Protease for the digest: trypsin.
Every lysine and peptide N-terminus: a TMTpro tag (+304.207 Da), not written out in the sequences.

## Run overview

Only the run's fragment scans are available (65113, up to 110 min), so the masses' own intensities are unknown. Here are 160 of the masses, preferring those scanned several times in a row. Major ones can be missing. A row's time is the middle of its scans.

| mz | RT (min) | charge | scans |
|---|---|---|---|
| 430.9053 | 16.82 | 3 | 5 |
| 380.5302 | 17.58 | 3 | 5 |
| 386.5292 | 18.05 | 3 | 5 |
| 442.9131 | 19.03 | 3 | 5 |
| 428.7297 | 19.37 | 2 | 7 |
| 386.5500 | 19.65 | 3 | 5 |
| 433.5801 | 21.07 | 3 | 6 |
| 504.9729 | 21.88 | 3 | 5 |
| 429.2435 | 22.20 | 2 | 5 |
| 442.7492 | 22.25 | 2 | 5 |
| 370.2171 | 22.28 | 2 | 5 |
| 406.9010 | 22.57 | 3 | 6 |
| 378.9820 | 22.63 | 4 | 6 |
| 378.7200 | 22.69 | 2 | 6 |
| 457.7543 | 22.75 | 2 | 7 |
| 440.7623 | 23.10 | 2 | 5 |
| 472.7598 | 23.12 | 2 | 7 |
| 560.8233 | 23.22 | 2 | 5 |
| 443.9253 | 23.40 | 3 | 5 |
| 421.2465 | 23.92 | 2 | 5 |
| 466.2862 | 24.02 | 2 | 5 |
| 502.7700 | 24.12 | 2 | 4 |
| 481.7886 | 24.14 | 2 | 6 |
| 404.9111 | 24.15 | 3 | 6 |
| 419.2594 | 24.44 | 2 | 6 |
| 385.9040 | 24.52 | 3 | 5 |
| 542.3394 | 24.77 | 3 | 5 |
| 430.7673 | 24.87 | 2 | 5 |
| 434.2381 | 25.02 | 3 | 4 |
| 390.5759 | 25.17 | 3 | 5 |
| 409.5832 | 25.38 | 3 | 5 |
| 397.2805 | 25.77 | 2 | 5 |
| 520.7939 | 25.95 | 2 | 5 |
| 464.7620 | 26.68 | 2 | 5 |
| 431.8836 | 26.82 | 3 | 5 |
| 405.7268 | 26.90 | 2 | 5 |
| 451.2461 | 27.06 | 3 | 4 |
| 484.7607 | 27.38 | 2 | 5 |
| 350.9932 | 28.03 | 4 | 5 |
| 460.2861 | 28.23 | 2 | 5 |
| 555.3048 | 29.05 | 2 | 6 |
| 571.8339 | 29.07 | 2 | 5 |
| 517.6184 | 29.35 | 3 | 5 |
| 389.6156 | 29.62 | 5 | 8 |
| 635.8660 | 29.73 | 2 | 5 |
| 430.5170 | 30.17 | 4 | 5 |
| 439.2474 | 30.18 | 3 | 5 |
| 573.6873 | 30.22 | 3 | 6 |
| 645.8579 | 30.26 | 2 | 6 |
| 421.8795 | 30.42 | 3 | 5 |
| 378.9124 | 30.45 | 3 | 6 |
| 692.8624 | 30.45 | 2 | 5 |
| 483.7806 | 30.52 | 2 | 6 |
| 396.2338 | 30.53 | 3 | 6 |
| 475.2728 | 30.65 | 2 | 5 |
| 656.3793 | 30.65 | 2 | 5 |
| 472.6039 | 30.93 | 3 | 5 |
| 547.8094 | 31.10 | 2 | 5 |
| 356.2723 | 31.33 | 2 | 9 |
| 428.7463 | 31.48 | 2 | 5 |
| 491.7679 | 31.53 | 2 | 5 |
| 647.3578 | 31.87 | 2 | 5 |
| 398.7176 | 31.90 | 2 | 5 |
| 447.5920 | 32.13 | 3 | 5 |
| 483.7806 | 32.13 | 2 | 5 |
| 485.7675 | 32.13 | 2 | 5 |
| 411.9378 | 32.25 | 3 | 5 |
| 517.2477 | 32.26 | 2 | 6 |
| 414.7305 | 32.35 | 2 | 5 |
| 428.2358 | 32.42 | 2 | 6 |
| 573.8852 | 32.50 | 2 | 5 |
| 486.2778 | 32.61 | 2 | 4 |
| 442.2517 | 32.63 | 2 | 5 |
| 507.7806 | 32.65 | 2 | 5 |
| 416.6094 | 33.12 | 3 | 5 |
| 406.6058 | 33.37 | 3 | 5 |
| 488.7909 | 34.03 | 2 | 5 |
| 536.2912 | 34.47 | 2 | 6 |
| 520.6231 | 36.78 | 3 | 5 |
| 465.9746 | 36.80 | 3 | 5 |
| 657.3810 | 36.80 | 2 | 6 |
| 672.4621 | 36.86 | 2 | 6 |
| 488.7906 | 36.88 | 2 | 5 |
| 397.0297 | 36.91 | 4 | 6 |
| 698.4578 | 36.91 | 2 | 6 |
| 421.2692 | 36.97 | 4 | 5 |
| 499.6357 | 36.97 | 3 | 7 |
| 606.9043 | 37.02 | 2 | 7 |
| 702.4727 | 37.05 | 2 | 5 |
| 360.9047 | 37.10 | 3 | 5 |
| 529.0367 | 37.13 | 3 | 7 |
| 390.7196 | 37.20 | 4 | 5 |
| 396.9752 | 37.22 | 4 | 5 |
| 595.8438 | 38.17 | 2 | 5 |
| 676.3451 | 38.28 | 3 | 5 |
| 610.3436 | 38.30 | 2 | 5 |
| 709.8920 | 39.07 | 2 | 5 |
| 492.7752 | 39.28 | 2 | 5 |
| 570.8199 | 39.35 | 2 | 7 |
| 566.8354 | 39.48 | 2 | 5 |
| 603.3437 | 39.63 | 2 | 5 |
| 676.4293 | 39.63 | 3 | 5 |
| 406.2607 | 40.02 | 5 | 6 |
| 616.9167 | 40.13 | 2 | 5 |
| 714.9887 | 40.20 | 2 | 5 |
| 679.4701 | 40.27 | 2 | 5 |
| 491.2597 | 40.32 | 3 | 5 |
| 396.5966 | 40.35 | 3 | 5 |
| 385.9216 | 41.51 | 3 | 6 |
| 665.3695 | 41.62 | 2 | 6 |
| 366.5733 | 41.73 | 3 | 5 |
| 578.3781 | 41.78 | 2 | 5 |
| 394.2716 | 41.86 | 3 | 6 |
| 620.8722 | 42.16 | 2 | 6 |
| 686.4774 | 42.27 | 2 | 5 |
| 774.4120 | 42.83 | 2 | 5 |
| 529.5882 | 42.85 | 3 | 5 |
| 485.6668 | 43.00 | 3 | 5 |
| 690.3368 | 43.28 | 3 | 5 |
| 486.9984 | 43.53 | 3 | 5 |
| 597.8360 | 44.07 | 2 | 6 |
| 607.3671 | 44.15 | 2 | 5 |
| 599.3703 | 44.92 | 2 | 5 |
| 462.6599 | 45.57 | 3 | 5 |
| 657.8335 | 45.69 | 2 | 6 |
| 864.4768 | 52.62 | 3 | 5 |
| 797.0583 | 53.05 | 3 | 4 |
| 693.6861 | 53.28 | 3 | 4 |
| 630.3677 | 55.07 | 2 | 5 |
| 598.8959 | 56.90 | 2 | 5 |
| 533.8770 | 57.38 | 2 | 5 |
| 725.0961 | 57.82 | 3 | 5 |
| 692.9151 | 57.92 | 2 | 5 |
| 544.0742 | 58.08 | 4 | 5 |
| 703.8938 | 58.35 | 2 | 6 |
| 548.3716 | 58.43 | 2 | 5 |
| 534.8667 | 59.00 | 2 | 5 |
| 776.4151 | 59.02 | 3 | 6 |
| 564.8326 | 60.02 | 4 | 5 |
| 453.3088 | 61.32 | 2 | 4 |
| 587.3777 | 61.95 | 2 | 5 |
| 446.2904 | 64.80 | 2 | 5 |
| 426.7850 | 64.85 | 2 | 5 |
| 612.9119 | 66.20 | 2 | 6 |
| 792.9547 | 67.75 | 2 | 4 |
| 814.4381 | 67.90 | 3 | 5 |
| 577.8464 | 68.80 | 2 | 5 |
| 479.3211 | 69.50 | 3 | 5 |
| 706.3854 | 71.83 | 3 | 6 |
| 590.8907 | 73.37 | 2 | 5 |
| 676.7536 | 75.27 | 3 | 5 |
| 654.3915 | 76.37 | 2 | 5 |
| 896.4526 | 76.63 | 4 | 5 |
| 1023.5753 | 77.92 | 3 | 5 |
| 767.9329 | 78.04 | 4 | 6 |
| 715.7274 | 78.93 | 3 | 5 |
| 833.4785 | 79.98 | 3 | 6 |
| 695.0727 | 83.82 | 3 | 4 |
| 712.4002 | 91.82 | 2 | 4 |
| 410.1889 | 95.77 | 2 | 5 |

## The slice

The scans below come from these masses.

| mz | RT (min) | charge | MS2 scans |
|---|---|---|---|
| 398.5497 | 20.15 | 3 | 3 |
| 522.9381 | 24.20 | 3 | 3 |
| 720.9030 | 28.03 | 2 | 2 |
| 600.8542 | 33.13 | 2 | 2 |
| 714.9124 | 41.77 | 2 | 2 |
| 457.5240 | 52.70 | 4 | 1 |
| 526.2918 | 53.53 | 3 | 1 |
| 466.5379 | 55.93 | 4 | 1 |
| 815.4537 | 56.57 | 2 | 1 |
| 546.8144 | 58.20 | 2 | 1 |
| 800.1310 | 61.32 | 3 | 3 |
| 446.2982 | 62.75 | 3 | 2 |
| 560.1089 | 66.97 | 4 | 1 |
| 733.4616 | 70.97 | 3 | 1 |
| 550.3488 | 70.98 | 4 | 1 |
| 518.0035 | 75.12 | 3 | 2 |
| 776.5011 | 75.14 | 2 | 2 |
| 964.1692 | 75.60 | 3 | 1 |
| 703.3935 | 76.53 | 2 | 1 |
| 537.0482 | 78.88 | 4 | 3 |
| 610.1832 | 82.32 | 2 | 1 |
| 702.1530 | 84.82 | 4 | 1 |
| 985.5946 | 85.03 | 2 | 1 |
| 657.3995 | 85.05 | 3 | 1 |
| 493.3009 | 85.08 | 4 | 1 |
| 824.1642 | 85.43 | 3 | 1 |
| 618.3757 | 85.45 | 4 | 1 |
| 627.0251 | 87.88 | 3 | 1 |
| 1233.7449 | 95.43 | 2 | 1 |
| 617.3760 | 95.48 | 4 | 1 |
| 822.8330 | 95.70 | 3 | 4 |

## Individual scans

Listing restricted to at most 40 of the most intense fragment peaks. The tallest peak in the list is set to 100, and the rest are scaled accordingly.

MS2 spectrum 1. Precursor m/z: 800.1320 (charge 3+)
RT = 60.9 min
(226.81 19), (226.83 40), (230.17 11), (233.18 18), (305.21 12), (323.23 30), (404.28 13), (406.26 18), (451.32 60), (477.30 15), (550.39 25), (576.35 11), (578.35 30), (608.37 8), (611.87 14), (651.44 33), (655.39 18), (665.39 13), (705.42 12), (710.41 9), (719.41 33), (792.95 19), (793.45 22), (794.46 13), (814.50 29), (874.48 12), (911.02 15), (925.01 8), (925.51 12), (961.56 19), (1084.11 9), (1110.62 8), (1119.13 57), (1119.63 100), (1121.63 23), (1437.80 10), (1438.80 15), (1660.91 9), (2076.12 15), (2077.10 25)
Ion assignments: y1 +K 451.32, y2 +V 550.39, y3 +T 651.44, y4 +Y 814.50, b9²⁺ 792.95, b10²⁺ +Y 874.48, b11²⁺ +T 925.01, b4-NH3 1110.62, precursor-NH3³⁺ 794.46, cleaved tag 305.21, b9²⁺+i 793.45, b11²⁺+i 925.51
What it could be: {"M(ox)NKEIATATYTVK": "70%"}

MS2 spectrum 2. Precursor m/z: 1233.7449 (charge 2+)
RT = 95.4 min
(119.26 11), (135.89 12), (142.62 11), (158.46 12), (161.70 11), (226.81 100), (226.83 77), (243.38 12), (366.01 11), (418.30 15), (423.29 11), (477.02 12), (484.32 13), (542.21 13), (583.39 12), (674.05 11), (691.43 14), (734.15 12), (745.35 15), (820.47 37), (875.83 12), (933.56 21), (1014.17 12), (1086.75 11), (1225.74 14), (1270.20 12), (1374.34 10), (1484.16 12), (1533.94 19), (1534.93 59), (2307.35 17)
Ion assignments: y4 484.32, y5 +V 583.39, y15 1533.94, b1 +L 418.30, b4 +TTA 691.43, b5 +E 820.47, b6 +L 933.56
What it could be: {"LTTAELPVIASLGIAEVPVIR": "90%"}

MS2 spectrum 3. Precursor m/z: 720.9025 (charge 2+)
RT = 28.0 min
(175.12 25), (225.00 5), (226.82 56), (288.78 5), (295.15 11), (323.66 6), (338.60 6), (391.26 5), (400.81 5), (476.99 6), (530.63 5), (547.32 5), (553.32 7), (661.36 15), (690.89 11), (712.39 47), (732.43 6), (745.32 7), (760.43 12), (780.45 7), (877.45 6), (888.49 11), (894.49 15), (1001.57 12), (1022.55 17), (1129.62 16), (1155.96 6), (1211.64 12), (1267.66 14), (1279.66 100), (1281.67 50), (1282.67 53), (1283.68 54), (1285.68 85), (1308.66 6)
Ion assignments: y1 +R 175.12, y4 +LQH 553.32, y6 +VQ 780.45, y7 +N 894.49, y8 +Q 1022.55, b2 +NQ 547.32, b3 +N 661.36, b4 +V 760.43, b5 +Q 888.49, b6 +L 1001.57, b7 +Q 1129.62, y2-NH3 295.15, y7-NH3 877.45, a1 391.26, precursor-NH3²⁺ 712.39
What it could be: {"NQNVQLQHR": "99%"}

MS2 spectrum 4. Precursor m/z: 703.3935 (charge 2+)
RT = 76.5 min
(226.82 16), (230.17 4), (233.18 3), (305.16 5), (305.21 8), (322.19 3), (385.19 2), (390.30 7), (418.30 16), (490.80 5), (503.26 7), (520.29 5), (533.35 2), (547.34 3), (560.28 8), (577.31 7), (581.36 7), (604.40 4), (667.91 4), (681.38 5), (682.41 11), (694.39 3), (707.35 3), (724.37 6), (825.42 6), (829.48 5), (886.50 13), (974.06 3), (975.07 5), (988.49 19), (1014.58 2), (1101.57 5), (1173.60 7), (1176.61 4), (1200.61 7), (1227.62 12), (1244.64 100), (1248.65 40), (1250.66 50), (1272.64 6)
Ion assignments: y2 +FR 322.19, y4 +PT 520.29, y5 +G 577.31, y6 +F 724.37, y7 +T 825.42, y8 +Y 988.49, b1 +I 418.30, b2 +Y 581.36, b3 +T 682.41, b4 +F 829.48, b5 +G 886.50, y2-NH3 305.16, y4-NH3 503.26, y5-NH3 560.28, y6-NH3 707.35, a1 390.30, precursor-H2O²⁺ 694.39, cleaved tag 305.21
What it could be: {"IYTFGPTFR": "99%"}

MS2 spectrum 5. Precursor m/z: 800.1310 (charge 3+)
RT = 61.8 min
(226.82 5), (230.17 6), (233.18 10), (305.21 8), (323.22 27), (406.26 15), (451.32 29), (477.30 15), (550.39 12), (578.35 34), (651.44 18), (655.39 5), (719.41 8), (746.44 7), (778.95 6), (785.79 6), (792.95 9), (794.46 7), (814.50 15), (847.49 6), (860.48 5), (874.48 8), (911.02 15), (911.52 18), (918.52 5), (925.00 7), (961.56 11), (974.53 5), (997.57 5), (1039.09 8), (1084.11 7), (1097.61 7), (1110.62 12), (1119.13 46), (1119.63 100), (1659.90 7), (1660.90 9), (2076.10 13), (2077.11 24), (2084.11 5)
Ion assignments: y1 +K 451.32, y2 +V 550.39, y3 +T 651.44, y4 +Y 814.50, b9²⁺ 792.95, b10²⁺ +Y 874.48, b11²⁺ +T 925.00, b12²⁺ +V 974.53, precursor-NH3³⁺ 794.46, cleaved tag 305.21
What it could be: {"M(ox)NKEIATATYTVK": "55%"}

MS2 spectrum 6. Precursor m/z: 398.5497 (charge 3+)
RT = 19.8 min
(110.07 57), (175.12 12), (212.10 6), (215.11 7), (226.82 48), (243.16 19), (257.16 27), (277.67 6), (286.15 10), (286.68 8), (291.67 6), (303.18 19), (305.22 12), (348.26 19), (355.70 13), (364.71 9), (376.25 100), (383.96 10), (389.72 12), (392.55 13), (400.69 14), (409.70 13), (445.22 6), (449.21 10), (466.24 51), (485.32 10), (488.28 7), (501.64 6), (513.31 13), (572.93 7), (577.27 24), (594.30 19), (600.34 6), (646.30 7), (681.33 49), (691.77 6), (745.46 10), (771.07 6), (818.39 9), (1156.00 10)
Ion assignments: y1 +R 175.12, y3 +AG 303.18, y4 +Y 466.24, y5 +Q 594.30, y6 +S 681.33, y7 +H 818.39, y7²⁺ 409.70, b1 +A 376.25, b2 +H 513.31, b2²⁺ 257.16, b3 +S 600.34, b4²⁺ +Q 364.71, y2-NH3 215.11, y3-NH3 286.15, y4-NH3 449.21, y5-NH3 577.27, y7-H2O²⁺ 400.69, b3-H2O²⁺ 291.67, b4-H2O²⁺ 355.70, a1 348.26, a2 485.32, precursor-H2O³⁺ 392.55, imm H 110.07, cleaved tag 305.22
What it could be: {"AHSQYAGR": "99%"}

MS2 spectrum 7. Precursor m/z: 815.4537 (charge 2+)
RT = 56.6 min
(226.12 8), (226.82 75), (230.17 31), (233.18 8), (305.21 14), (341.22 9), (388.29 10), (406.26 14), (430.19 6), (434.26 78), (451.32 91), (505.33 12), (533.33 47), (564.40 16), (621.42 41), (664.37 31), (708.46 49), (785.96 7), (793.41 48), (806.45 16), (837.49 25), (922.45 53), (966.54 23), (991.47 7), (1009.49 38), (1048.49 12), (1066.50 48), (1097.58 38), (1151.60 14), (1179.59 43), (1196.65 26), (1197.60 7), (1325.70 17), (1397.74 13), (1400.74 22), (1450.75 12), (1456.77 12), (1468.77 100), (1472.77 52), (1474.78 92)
Ion assignments: y1 +K 451.32, y2 +I 564.40, y3 +G 621.42, y4 +S 708.46, y5 +E 837.49, y6 +E 966.54, y7 +M 1097.58, y8 +V 1196.65, b1 +E 434.26, b2 +V 533.33, b3 +M 664.37, b4 +E 793.41, b5 +E 922.45, b6 +S 1009.49, b7 +G 1066.50, b8 +I 1179.59, b6-H2O 991.47, b7-H2O 1048.49, a1 406.26, a2 505.33, a8 1151.60, precursor-H2O²⁺ 806.45, cleaved tag 305.21
What it could be: {"EVMEESGIK": "99%"}

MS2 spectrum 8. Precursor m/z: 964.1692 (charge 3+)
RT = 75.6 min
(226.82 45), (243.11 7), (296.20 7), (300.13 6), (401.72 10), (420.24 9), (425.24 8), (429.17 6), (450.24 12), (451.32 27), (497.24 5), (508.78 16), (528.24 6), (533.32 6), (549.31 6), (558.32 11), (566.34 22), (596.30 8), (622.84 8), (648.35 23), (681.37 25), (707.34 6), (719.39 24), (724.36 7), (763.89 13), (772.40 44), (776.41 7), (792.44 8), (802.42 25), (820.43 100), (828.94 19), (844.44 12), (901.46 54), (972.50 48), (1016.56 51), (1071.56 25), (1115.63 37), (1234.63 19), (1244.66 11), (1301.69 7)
Ion assignments: y1 +K 451.32, y2 +D 566.34, y3 +D 681.37, y4 +Y 844.44, y5 +G 901.46, y6 +A 972.50, y7 +V 1071.56, y8 +Y 1234.63, b1 +D 420.24, b2 +I 533.32, b3 +D 648.35, b4 +A 719.39, b5 +T 820.43, b7 +PV 1016.56, b8 +V 1115.63, b9 +E 1244.66, b10 +G 1301.69, b5-H2O 802.42, a5 792.44, internal NQ 243.11, internal PVV 296.20, internal GNQ 300.13, internal PVVE 425.24, internal EGNQ 429.17, internal PVVEGN 596.30
What it could be: {"DIDATPVVEGNQLYVAGYDDK": "99%"}

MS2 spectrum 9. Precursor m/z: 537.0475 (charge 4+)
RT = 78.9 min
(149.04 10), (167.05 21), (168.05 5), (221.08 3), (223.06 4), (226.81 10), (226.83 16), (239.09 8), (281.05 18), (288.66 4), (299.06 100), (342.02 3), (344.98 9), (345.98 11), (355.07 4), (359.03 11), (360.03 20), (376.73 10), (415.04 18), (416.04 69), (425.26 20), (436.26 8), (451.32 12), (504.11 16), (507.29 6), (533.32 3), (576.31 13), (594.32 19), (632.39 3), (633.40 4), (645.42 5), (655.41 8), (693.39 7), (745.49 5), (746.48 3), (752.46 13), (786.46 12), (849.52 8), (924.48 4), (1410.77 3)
Ion assignments: y1 +K 451.32, y3 +GF 655.41, y4 +P 752.46, y4²⁺ 376.73, y5 +P 849.52, y5²⁺ 425.26, b1 +M 436.26, b2 +A 507.29, b3 +S 594.32, b4 +V 693.39, b7 +SSG 924.48, b3-H2O 576.31
What it could be: {"MASVSSGMQLPPGFK": "99%"}

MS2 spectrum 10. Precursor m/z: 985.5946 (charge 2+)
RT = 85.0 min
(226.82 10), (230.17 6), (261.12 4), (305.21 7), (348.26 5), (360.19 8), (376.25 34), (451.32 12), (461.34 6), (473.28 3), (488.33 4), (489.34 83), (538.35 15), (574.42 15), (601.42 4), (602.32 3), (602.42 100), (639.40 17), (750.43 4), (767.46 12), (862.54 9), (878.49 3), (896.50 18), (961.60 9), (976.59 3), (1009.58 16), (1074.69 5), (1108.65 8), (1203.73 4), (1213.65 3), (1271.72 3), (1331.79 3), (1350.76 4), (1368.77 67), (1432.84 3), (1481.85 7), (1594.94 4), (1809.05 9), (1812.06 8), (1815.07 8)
Ion assignments: y1 +K 451.32, y2 +S 538.35, y3 +T 639.40, y4 +Q 767.46, y5 +E 896.50, y6 +I 1009.58, y7 +V 1108.65, y8 +Y 1271.72, y9 +P 1368.77, y10 +I 1481.85, y11 +L 1594.94, b1 +A 376.25, b2 +L 489.34, b3 +I 602.42, b5 +PY 862.54, b6 +V 961.60, b7 +I 1074.69, b8 +E 1203.73, b9 +Q 1331.79, b10 +T 1432.84, y4-NH3 750.43, y5-H2O 878.49, y9-H2O 1350.76, a1 348.26, a2 461.34, a3 574.42, precursor-H2O²⁺ 976.59, internal PY 261.12, internal PYV 360.19, internal IPYV 473.28, internal PYVIE 602.32, cleaved tag 305.21
What it could be: {"ALIPYVIEQTSK": "99%"}

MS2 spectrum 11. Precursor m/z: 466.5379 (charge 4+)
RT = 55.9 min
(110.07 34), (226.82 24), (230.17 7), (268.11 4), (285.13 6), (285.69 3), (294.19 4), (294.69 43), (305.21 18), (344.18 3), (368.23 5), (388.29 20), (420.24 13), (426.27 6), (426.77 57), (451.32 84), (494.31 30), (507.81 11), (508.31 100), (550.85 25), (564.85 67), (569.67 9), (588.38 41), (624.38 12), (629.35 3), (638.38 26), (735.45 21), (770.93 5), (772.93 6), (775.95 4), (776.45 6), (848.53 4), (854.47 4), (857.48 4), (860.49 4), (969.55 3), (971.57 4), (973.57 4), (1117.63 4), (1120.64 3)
Ion assignments: y1 +K 451.32, y2 +H 588.38, y2²⁺ 294.69, y3 +F 735.45, y3²⁺ 368.23, y4 +I 848.53, b1 +D 420.24, b2²⁺ +K 426.77, b3²⁺ +Y 508.31, b4²⁺ +I 564.85, b5²⁺ +F 638.38, internal FH 285.13, imm H 110.07, cleaved tag 305.21
What it could be: {"DKYIFHK": "99%"}

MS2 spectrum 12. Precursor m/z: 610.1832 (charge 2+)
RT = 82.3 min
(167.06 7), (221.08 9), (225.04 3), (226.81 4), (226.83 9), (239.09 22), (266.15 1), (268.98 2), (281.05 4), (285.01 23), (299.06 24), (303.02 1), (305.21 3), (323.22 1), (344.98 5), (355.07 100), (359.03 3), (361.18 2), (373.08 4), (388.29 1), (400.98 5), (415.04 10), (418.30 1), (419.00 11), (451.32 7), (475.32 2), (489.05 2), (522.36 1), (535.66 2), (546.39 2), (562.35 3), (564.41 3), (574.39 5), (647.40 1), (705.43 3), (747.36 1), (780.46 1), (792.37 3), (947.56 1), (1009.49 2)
Ion assignments: none
What it could be: no confident match

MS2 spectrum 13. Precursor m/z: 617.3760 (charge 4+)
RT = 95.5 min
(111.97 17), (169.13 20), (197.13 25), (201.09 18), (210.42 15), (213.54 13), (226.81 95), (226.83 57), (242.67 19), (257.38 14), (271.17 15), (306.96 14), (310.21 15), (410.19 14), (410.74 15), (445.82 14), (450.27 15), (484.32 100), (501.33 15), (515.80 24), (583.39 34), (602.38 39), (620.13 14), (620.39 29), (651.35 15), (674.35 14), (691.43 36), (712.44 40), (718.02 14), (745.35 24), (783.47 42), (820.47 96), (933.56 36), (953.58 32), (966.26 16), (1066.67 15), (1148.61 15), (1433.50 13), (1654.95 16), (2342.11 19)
Same neutral mass as scan 2, in a different charge state and at about the same time. The peaks in common include that scan's b4, b5, b6, y4 and y5.
Ion assignments: y4 484.32, y4²⁺ 242.67, y5 +V 583.39, y6 +E 712.44, y7 +A 783.47, y9 +GI 953.58, y10 +L 1066.67, b3 +LTT 620.39, b4 +A 691.43, b5 +E 820.47, b6 +L 933.56, y2-NH3 271.17, b2-H2O 501.33, b3-H2O 602.38, internal PV-CO 169.13, internal PV 197.13, internal AE 201.09, internal LPV 310.21
What it could be: {"LTTAELPVIASLGIAEVPVIR": "99%"}

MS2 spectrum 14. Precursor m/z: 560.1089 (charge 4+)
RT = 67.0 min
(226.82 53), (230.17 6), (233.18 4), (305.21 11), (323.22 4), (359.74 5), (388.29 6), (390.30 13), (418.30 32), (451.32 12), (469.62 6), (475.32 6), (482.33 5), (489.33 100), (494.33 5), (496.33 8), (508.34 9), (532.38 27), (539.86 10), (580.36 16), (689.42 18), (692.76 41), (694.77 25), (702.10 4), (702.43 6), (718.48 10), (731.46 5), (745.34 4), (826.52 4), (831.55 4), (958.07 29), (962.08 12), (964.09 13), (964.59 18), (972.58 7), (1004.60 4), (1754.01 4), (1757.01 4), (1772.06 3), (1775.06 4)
Ion assignments: y1 +K 451.32, y2 +G 508.34, y4 +PI 718.48, y4²⁺ 359.74, y6²⁺ +RL 494.33, y8²⁺ +GD 580.36, b1 +L 418.30, b4²⁺ +LKD 539.86, b7³⁺ +GDR 469.62, a1 390.30, cleaved tag 305.21
What it could be: {"LLKDGDRLPIGK": "99%"}

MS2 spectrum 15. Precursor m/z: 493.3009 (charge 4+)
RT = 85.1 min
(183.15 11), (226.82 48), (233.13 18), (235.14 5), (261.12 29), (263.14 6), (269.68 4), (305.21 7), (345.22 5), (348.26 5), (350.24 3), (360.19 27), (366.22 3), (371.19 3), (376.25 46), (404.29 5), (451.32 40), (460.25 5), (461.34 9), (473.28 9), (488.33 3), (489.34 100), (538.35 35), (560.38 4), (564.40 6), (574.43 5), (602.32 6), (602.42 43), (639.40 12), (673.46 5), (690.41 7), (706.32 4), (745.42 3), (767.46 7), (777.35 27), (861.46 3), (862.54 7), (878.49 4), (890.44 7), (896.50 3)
Same neutral mass as scan 10, in a different charge state and at about the same time. The peaks in common include that scan's b2, b3, b5, y1, y2, y3, y4 and y5.
Ion assignments: y1 +K 451.32, y2 +S 538.35, y2²⁺ 269.68, y3 +T 639.40, y4 +Q 767.46, y5 +E 896.50, b1 +A 376.25, b2 +L 489.34, b3 +I 602.42, b5 +PY 862.54, y5-H2O 878.49, a1 348.26, a2 461.34, a3 574.43, internal PY-CO 233.13, internal YV-CO 235.14, internal PY 261.12, internal YV 263.14, internal PYV 360.19, internal IEQ 371.19, internal IPYV 473.28, internal PYVIE 602.32, cleaved tag 305.21
What it could be: {"ALIPYVIEQTSK": "99%"}

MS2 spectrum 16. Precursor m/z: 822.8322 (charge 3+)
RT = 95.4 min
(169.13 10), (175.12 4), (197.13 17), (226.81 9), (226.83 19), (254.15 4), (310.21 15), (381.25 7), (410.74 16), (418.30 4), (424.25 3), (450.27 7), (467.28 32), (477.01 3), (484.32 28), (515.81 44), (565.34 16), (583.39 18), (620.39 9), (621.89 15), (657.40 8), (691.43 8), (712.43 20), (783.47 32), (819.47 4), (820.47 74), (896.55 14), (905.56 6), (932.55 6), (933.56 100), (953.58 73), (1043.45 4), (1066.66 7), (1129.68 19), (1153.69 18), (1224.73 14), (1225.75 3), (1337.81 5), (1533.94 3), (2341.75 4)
Same neutral mass as scan 13, in a different charge state and at about the same time. Shared peaks include that scan's b5, b6, y4, y5, y6, y7, y9 and y10.
Ion assignments: y1 +R 175.12, y4 +PVI 484.32, y5 +V 583.39, y6 +E 712.43, y7 +A 783.47, y8 +I 896.55, y9 +G 953.58, y10 +L 1066.66, y11 +S 1153.69, y12 +A 1224.73, y13 +I 1337.81, y15 +PV 1533.94, b1 +L 418.30, b3 +TT 620.39, b4 +A 691.43, b5 +E 820.47, b6 +L 933.56, b8 +PV 1129.68, a6 905.56, internal PV-CO 169.13, internal PV 197.13, internal LPV 310.21, internal PVIA 381.25
What it could be: {"LTTAELPVIASLGIAEVPVIR": "99%"}

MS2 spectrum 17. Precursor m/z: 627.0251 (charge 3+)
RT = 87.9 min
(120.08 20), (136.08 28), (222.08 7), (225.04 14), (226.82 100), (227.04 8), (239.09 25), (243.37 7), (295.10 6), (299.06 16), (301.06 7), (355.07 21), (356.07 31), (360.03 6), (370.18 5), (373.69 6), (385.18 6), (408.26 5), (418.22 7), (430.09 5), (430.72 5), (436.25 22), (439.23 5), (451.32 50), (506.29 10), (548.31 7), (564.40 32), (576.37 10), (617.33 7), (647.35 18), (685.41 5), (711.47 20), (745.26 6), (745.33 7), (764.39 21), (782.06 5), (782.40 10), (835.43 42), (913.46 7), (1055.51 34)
Ion assignments: y1 +K 451.32, y2 +L 564.40, y3 +F 711.47, b2 +GW 548.31, b4 +SE 764.39, b5 +A 835.43, b7 +YG 1055.51, b3-H2O 617.33, imm F 120.08, imm Y 136.08
What it could be: {"GWSEAYGLFLK": "99%"}

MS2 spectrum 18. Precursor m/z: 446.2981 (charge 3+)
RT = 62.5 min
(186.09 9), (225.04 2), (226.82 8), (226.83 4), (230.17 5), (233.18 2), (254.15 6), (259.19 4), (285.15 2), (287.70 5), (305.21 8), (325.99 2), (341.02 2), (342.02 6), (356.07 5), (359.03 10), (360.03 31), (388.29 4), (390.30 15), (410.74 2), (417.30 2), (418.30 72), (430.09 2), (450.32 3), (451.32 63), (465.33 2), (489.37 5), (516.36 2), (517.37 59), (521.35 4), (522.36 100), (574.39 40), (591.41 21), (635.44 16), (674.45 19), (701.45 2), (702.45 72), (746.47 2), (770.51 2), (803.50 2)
Ion assignments: y1 +K 451.32, y2 +A 522.36, y3 +I 635.44, b1 +L 418.30, b2 +V 517.37, b3 +G 574.39, b4 +Q 702.45, y4-NH3 746.47, y5-NH3 803.50, a1 390.30, a2 489.37, a4 674.45, internal GQ 186.09, internal VGQ 285.15, cleaved tag 305.21
What it could be: {"LVGQIAK": "99%"}

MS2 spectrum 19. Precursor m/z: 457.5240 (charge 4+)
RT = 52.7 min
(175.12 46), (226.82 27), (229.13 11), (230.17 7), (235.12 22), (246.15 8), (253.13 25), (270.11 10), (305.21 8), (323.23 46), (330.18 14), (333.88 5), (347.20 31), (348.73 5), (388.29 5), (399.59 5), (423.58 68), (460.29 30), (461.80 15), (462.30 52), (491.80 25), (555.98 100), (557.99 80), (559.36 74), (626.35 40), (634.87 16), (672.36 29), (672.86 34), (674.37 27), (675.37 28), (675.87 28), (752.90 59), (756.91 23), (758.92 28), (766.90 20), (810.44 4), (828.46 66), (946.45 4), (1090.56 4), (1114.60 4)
Ion assignments: none
What it could be: unassigned

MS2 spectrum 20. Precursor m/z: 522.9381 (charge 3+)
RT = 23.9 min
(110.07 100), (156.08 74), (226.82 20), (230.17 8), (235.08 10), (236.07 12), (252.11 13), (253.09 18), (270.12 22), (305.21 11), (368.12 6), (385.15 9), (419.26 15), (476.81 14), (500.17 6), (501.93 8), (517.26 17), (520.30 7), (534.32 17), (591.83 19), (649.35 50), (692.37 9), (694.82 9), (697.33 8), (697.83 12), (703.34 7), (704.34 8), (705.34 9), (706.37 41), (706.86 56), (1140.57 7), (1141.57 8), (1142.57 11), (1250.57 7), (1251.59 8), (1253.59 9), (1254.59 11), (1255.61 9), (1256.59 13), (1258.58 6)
Ion assignments: y1 +H 156.08, y2 +N 270.12, y3 +D 385.15, y4 +D 500.17, b1 +N 419.26, b2 +T 520.30, b3²⁺ +K 476.81, b4²⁺ +D 534.32, b5²⁺ +D 591.83, b6²⁺ +D 649.35, b7²⁺ +N 706.37, y2-H2O 252.11, y2-NH3 253.09, y3-NH3 368.12, precursor-NH3³⁺ 517.26, imm H 110.07, cleaved tag 305.21
What it could be: {"NTKDDDNH": "99%"}

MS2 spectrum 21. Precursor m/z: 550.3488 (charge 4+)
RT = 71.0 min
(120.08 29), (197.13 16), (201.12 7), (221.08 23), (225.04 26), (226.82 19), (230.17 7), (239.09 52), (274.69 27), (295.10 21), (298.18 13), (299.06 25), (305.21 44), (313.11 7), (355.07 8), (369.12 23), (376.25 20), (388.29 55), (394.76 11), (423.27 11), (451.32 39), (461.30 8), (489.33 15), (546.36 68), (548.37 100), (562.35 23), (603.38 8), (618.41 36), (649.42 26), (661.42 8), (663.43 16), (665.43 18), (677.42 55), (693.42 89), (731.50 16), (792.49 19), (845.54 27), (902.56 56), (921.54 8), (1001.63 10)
Ion assignments: y1 +K 451.32, y2 +P 548.37, y2²⁺ 274.69, y3 +T 649.42, y5 +PV 845.54, y5²⁺ 423.27, b1 +A 376.25, b2 +L 489.33, b3 +G 546.36, b4 +F 693.42, b5 +V 792.49, b6 +E 921.54, b7²⁺ +K 677.42, a4 665.43, internal PV 197.13, internal VT 201.12, internal PVT 298.18, internal EK 562.35, internal VEK 661.42, imm F 120.08, cleaved tag 305.21
What it could be: {"ALGFVEKPVTPK": "99%"}

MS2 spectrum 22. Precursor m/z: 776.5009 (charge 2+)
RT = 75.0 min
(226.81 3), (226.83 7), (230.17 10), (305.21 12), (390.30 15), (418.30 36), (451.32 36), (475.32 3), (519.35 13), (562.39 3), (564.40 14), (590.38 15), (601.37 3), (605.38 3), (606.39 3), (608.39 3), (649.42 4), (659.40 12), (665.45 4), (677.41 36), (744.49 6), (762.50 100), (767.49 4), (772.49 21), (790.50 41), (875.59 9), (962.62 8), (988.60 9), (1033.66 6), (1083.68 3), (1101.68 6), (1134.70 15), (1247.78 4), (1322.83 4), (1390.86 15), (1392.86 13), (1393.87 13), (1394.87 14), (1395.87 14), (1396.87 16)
Ion assignments: y1 +K 451.32, y2 +I 564.40, y3 +T 665.45, y4 +P 762.50, y5 +L 875.59, y6 +S 962.62, y7 +A 1033.66, y8 +T 1134.70, b1 +I 418.30, b2 +T 519.35, b3 +A 590.38, b4 +S 677.41, b5 +L 790.50, b7 +PT 988.60, b8 +I 1101.68, y4-H2O 744.49, b4-H2O 659.40, b5-H2O 772.49, b8-H2O 1083.68, a1 390.30, a3 562.39, a4 649.42, precursor-H2O²⁺ 767.49, cleaved tag 305.21
What it could be: {"ITASLPTIK": "99%"}

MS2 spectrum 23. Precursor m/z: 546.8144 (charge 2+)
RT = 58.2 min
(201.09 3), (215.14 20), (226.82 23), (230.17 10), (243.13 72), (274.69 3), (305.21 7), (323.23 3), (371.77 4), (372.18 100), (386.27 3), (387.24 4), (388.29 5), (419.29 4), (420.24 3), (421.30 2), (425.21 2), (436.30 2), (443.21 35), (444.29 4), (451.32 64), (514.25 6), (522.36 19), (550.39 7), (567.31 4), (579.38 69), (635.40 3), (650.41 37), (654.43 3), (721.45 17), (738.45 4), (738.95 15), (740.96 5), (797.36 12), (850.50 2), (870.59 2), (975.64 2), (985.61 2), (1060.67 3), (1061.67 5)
Ion assignments: none
What it could be: not identified

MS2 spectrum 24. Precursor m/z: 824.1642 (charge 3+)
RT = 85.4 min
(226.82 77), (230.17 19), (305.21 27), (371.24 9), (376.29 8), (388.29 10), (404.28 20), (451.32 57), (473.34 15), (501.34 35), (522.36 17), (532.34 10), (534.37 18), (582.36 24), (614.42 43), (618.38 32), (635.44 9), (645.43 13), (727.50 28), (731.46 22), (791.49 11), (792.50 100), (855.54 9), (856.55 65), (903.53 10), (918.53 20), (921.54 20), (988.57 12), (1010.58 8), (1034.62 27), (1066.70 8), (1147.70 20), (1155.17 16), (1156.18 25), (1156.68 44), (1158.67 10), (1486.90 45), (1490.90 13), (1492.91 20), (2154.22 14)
Ion assignments: y1 +K 451.32, y2 +A 522.36, y3 +I 635.44, y4²⁺ +K 534.37, b1 +V 404.28, b3 +VD 618.38, b4 +I 731.46, b6 +WA 988.57, b11²⁺ 918.53, a1 376.29, cleaved tag 305.21
What it could be: {"VVDIWAQTADKIAK": "99%"}

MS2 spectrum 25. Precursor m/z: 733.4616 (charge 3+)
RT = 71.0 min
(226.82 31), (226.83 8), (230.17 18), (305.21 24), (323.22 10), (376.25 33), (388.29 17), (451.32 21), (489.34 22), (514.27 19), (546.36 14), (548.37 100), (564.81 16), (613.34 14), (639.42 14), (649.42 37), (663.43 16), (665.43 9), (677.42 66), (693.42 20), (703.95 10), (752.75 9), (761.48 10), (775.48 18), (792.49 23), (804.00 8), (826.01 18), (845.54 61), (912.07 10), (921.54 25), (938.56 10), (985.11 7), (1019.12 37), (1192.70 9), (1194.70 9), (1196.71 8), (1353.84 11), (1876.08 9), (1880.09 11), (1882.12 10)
The same neutral mass as scan 21, in a different charge state and at about the same time. Recurring here: that scan's b4, b5, b6, b7²⁺, y1, y2, y3 and y5.
Ion assignments: y1 +K 451.32, y2 +P 548.37, y3 +T 649.42, y5 +PV 845.54, y6²⁺ +K 639.42, y7²⁺ +E 703.95, y11²⁺ 912.07, b1 +A 376.25, b2 +L 489.34, b3 +G 546.36, b4 +F 693.42, b5 +V 792.49, b6 +E 921.54, b7 +K 1353.84, b7²⁺ 677.42, b9²⁺ +PV 775.48, b10²⁺ +T 826.01, a4 665.43, cleaved tag 305.21
What it could be: {"ALGFVEKPVTPK": "99%"}

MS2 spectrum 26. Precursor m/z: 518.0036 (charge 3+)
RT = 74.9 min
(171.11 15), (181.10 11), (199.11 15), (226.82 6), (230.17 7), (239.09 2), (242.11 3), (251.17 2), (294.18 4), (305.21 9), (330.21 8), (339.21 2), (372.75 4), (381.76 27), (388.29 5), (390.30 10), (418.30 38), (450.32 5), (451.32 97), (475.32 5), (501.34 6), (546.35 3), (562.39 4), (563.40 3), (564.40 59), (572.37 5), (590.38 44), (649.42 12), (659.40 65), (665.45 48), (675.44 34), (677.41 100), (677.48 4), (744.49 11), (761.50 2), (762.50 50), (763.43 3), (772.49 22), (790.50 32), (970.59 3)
The same neutral mass as scan 22, at another charge and at about the same time. Recurring here: that scan's b1, b3, b4, b5, y1, y2, y3 and y4.
Ion assignments: y1 +K 451.32, y2 +I 564.40, y3 +T 665.45, y4 +P 762.50, y4²⁺ 381.76, b1 +I 418.30, b3 +TA 590.38, b4 +S 677.41, b5 +L 790.50, y4-H2O 744.49, y4-H2O²⁺ 372.75, b2-H2O 501.34, b3-H2O 572.37, b4-H2O 659.40, b5-H2O 772.49, b7-H2O 970.59, a1 390.30, a3 562.39, a4 649.42, internal PT-CO 171.11, internal PT-H2O 181.10, internal PT 199.11, cleaved tag 305.21
What it could be: {"ITASLPTIK": "99%"}

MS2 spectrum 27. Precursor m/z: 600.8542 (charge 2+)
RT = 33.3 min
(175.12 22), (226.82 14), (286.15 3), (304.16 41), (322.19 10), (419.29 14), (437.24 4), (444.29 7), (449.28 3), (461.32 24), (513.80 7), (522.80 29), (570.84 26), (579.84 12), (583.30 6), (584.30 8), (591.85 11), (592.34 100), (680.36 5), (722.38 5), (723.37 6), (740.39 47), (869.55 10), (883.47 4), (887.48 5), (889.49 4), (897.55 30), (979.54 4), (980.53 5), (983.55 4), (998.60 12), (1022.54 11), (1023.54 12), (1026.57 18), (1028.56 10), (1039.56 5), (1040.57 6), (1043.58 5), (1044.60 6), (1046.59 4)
Ion assignments: y1 +R 175.12, y2 +E 304.16, y6 740.39, b1 +R 461.32, b5 897.55, b5²⁺ 449.28, b6²⁺ +E 513.80, y2-H2O 286.15, y6-H2O 722.38, y6-NH3 723.37, a5 869.55, precursor-H2O²⁺ 591.85, precursor-NH3²⁺ 592.34, internal PPLE 437.24
What it could be: {"RPPLEER": "55%"}

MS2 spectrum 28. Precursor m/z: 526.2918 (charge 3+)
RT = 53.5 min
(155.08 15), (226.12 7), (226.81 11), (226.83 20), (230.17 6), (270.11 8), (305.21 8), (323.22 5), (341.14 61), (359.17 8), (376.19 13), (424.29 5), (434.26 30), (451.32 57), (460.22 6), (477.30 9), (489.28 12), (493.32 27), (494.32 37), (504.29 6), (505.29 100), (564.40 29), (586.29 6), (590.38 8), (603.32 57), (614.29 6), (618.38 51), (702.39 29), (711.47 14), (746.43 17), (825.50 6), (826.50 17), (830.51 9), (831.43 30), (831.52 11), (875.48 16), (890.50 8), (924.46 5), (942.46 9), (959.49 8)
Ion assignments: y3 +NSR 376.19, y4 +I 489.28, y5 +N 603.32, y6 +V 702.39, y7 +E 831.43, y8 +Q 959.49, b1 +E 434.26, b2 +A 505.29, b3 +L 618.38, b4 +Q 746.43, b5 +E 875.48, y3-NH3 359.17, y5-NH3 586.29, y8-NH3 942.46, a2 477.30, a3 590.38, cleaved tag 305.21
What it could be: {"EALQEVNINSR": "99%"}

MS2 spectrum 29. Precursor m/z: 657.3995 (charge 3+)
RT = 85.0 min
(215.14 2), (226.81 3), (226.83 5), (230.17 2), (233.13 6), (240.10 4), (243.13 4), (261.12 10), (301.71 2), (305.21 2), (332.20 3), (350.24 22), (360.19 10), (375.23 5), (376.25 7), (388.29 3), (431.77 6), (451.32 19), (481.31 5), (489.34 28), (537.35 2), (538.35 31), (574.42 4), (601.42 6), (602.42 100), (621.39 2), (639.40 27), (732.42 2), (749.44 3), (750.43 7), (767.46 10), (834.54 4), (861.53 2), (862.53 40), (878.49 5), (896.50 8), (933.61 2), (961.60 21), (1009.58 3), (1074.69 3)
Same neutral mass as scan 10, in a different charge state and at about the same time. Shared peaks include that scan's b6, b7, y1, y2, y3, y4, y5 and y6.
Ion assignments: y1 +K 451.32, y2 +S 538.35, y3 +T 639.40, y4 +Q 767.46, y5 +E 896.50, y6 +I 1009.58, b1 +A 376.25, b2 +L 489.34, b3 +I 602.42, b5 +PY 862.53, b6 +V 961.60, b7 +I 1074.69, y3-H2O 621.39, y4-H2O 749.44, y4-NH3 750.43, y4-H2O²⁺ 375.23, y5-H2O 878.49, y10-H2O²⁺ 732.42, a3 574.42, a5 834.54, a6 933.61, internal IE-CO 215.14, internal PY-CO 233.13, internal IE 243.13, internal PY 261.12, internal PYV 360.19, cleaved tag 305.21
What it could be: {"ALIPYVIEQTSK": "99%"}

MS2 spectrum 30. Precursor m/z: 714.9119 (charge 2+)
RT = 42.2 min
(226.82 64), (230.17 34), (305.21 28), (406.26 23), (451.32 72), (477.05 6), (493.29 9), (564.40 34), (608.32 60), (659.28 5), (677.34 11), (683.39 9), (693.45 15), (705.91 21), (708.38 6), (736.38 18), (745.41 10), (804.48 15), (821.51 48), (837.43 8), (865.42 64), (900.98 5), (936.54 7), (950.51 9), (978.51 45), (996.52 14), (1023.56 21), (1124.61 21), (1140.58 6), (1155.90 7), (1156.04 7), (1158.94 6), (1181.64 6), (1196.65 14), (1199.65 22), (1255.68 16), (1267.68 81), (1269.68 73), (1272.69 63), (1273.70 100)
Ion assignments: y1 +K 451.32, y2 +L 564.40, y3 +E 693.45, y4 +Q 821.51, y5 +D 936.54, y6 +S 1023.56, b1 +T 406.26, b2 +S 493.29, b3 +D 608.32, b4 +Q 736.38, b5 +E 865.42, b6 +L 978.51, y4-NH3 804.48, a4 708.38, a5 837.43, a6 950.51, precursor-H2O²⁺ 705.91, cleaved tag 305.21
What it could be: {"TSDQELK": "99%"}

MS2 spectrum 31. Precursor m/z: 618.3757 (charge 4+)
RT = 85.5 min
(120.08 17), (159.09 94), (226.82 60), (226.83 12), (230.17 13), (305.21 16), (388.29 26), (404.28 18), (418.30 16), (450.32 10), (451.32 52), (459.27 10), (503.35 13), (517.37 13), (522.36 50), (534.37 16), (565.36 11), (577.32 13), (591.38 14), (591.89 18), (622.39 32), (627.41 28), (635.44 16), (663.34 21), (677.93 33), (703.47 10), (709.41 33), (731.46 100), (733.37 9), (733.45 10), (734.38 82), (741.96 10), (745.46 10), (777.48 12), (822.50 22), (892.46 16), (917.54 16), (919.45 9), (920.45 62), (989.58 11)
The same neutral mass as scan 24, in a different charge state and at about the same time. Shared peaks include scan 24's b1, b4, y1, y2, y3 and y4²⁺.
Ion assignments: y1 +K 451.32, y2 +A 522.36, y3 +I 635.44, y4²⁺ +K 534.37, y5²⁺ +D 591.89, y6²⁺ +A 627.41, y7²⁺ +T 677.93, y8²⁺ +Q 741.96, y9²⁺ +A 777.48, b1 +V 404.28, b2 +V 503.35, b4 +DI 731.46, b5 +W 917.54, y8-NH3²⁺ 733.45, a4 703.47, imm W 159.09, cleaved tag 305.21
What it could be: {"VVDIWAQTADKIAK": "99%"}

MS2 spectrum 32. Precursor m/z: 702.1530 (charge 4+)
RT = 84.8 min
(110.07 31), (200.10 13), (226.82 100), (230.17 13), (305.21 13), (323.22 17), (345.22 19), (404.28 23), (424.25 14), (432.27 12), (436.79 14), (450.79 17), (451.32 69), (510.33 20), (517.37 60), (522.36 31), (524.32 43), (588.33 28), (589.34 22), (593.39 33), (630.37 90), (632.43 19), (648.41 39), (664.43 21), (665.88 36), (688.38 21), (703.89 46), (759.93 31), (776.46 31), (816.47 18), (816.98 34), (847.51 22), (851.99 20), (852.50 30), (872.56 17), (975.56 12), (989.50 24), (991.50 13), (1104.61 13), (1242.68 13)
Ion assignments: y1 +K 451.32, y4²⁺ +QQR 432.27, y10²⁺ 759.93, y11²⁺ +L 816.47, y12²⁺ +A 851.99, b1 +V 404.28, b2 +L 517.37, b3 +M 648.41, b4 +Q 776.46, b5 +A 847.51, b6 +Q 975.56, cleaved tag 305.21, y11²⁺+i 816.98, y12²⁺+i 852.50
What it could be: {"VLMQAQQALLNAEIDQQRK": "99%"}

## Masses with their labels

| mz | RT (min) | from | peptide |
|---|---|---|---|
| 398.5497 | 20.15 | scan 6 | AHSQYAGR |
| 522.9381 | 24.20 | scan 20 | NTKDDDNH |
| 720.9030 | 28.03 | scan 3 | NQNVQLQHR |
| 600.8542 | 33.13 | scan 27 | RPPLEER (uncertain) |
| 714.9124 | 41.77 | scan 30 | TSDQELK |
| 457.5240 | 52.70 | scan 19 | unlabelled |
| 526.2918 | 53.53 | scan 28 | EALQEVNINSR |
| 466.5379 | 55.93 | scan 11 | DKYIFHK |
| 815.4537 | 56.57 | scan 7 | EVMEESGIK |
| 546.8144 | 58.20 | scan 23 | unlabelled |
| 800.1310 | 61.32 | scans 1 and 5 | M(ox)NKEIATATYTVK (uncertain) |
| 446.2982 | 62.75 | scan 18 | LVGQIAK |
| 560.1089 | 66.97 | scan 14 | LLKDGDRLPIGK |
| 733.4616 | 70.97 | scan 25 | ALGFVEKPVTPK |
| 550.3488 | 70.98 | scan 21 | ALGFVEKPVTPK |
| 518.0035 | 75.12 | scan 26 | ITASLPTIK |
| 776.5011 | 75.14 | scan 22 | ITASLPTIK |
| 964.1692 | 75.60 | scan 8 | DIDATPVVEGNQLYVAGYDDK |
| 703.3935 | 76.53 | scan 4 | IYTFGPTFR |
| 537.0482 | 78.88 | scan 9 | MASVSSGMQLPPGFK |
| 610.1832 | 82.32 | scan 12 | unlabelled |
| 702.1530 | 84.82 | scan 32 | VLMQAQQALLNAEIDQQRK |
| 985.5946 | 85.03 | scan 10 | ALIPYVIEQTSK |
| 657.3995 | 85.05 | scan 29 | ALIPYVIEQTSK |
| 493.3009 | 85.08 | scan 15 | ALIPYVIEQTSK |
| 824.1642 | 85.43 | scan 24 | VVDIWAQTADKIAK |
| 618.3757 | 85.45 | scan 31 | VVDIWAQTADKIAK |
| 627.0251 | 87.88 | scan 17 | GWSEAYGLFLK |
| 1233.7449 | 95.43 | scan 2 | LTTAELPVIASLGIAEVPVIR |
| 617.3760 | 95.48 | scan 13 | LTTAELPVIASLGIAEVPVIR |
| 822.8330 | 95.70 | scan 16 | LTTAELPVIASLGIAEVPVIR |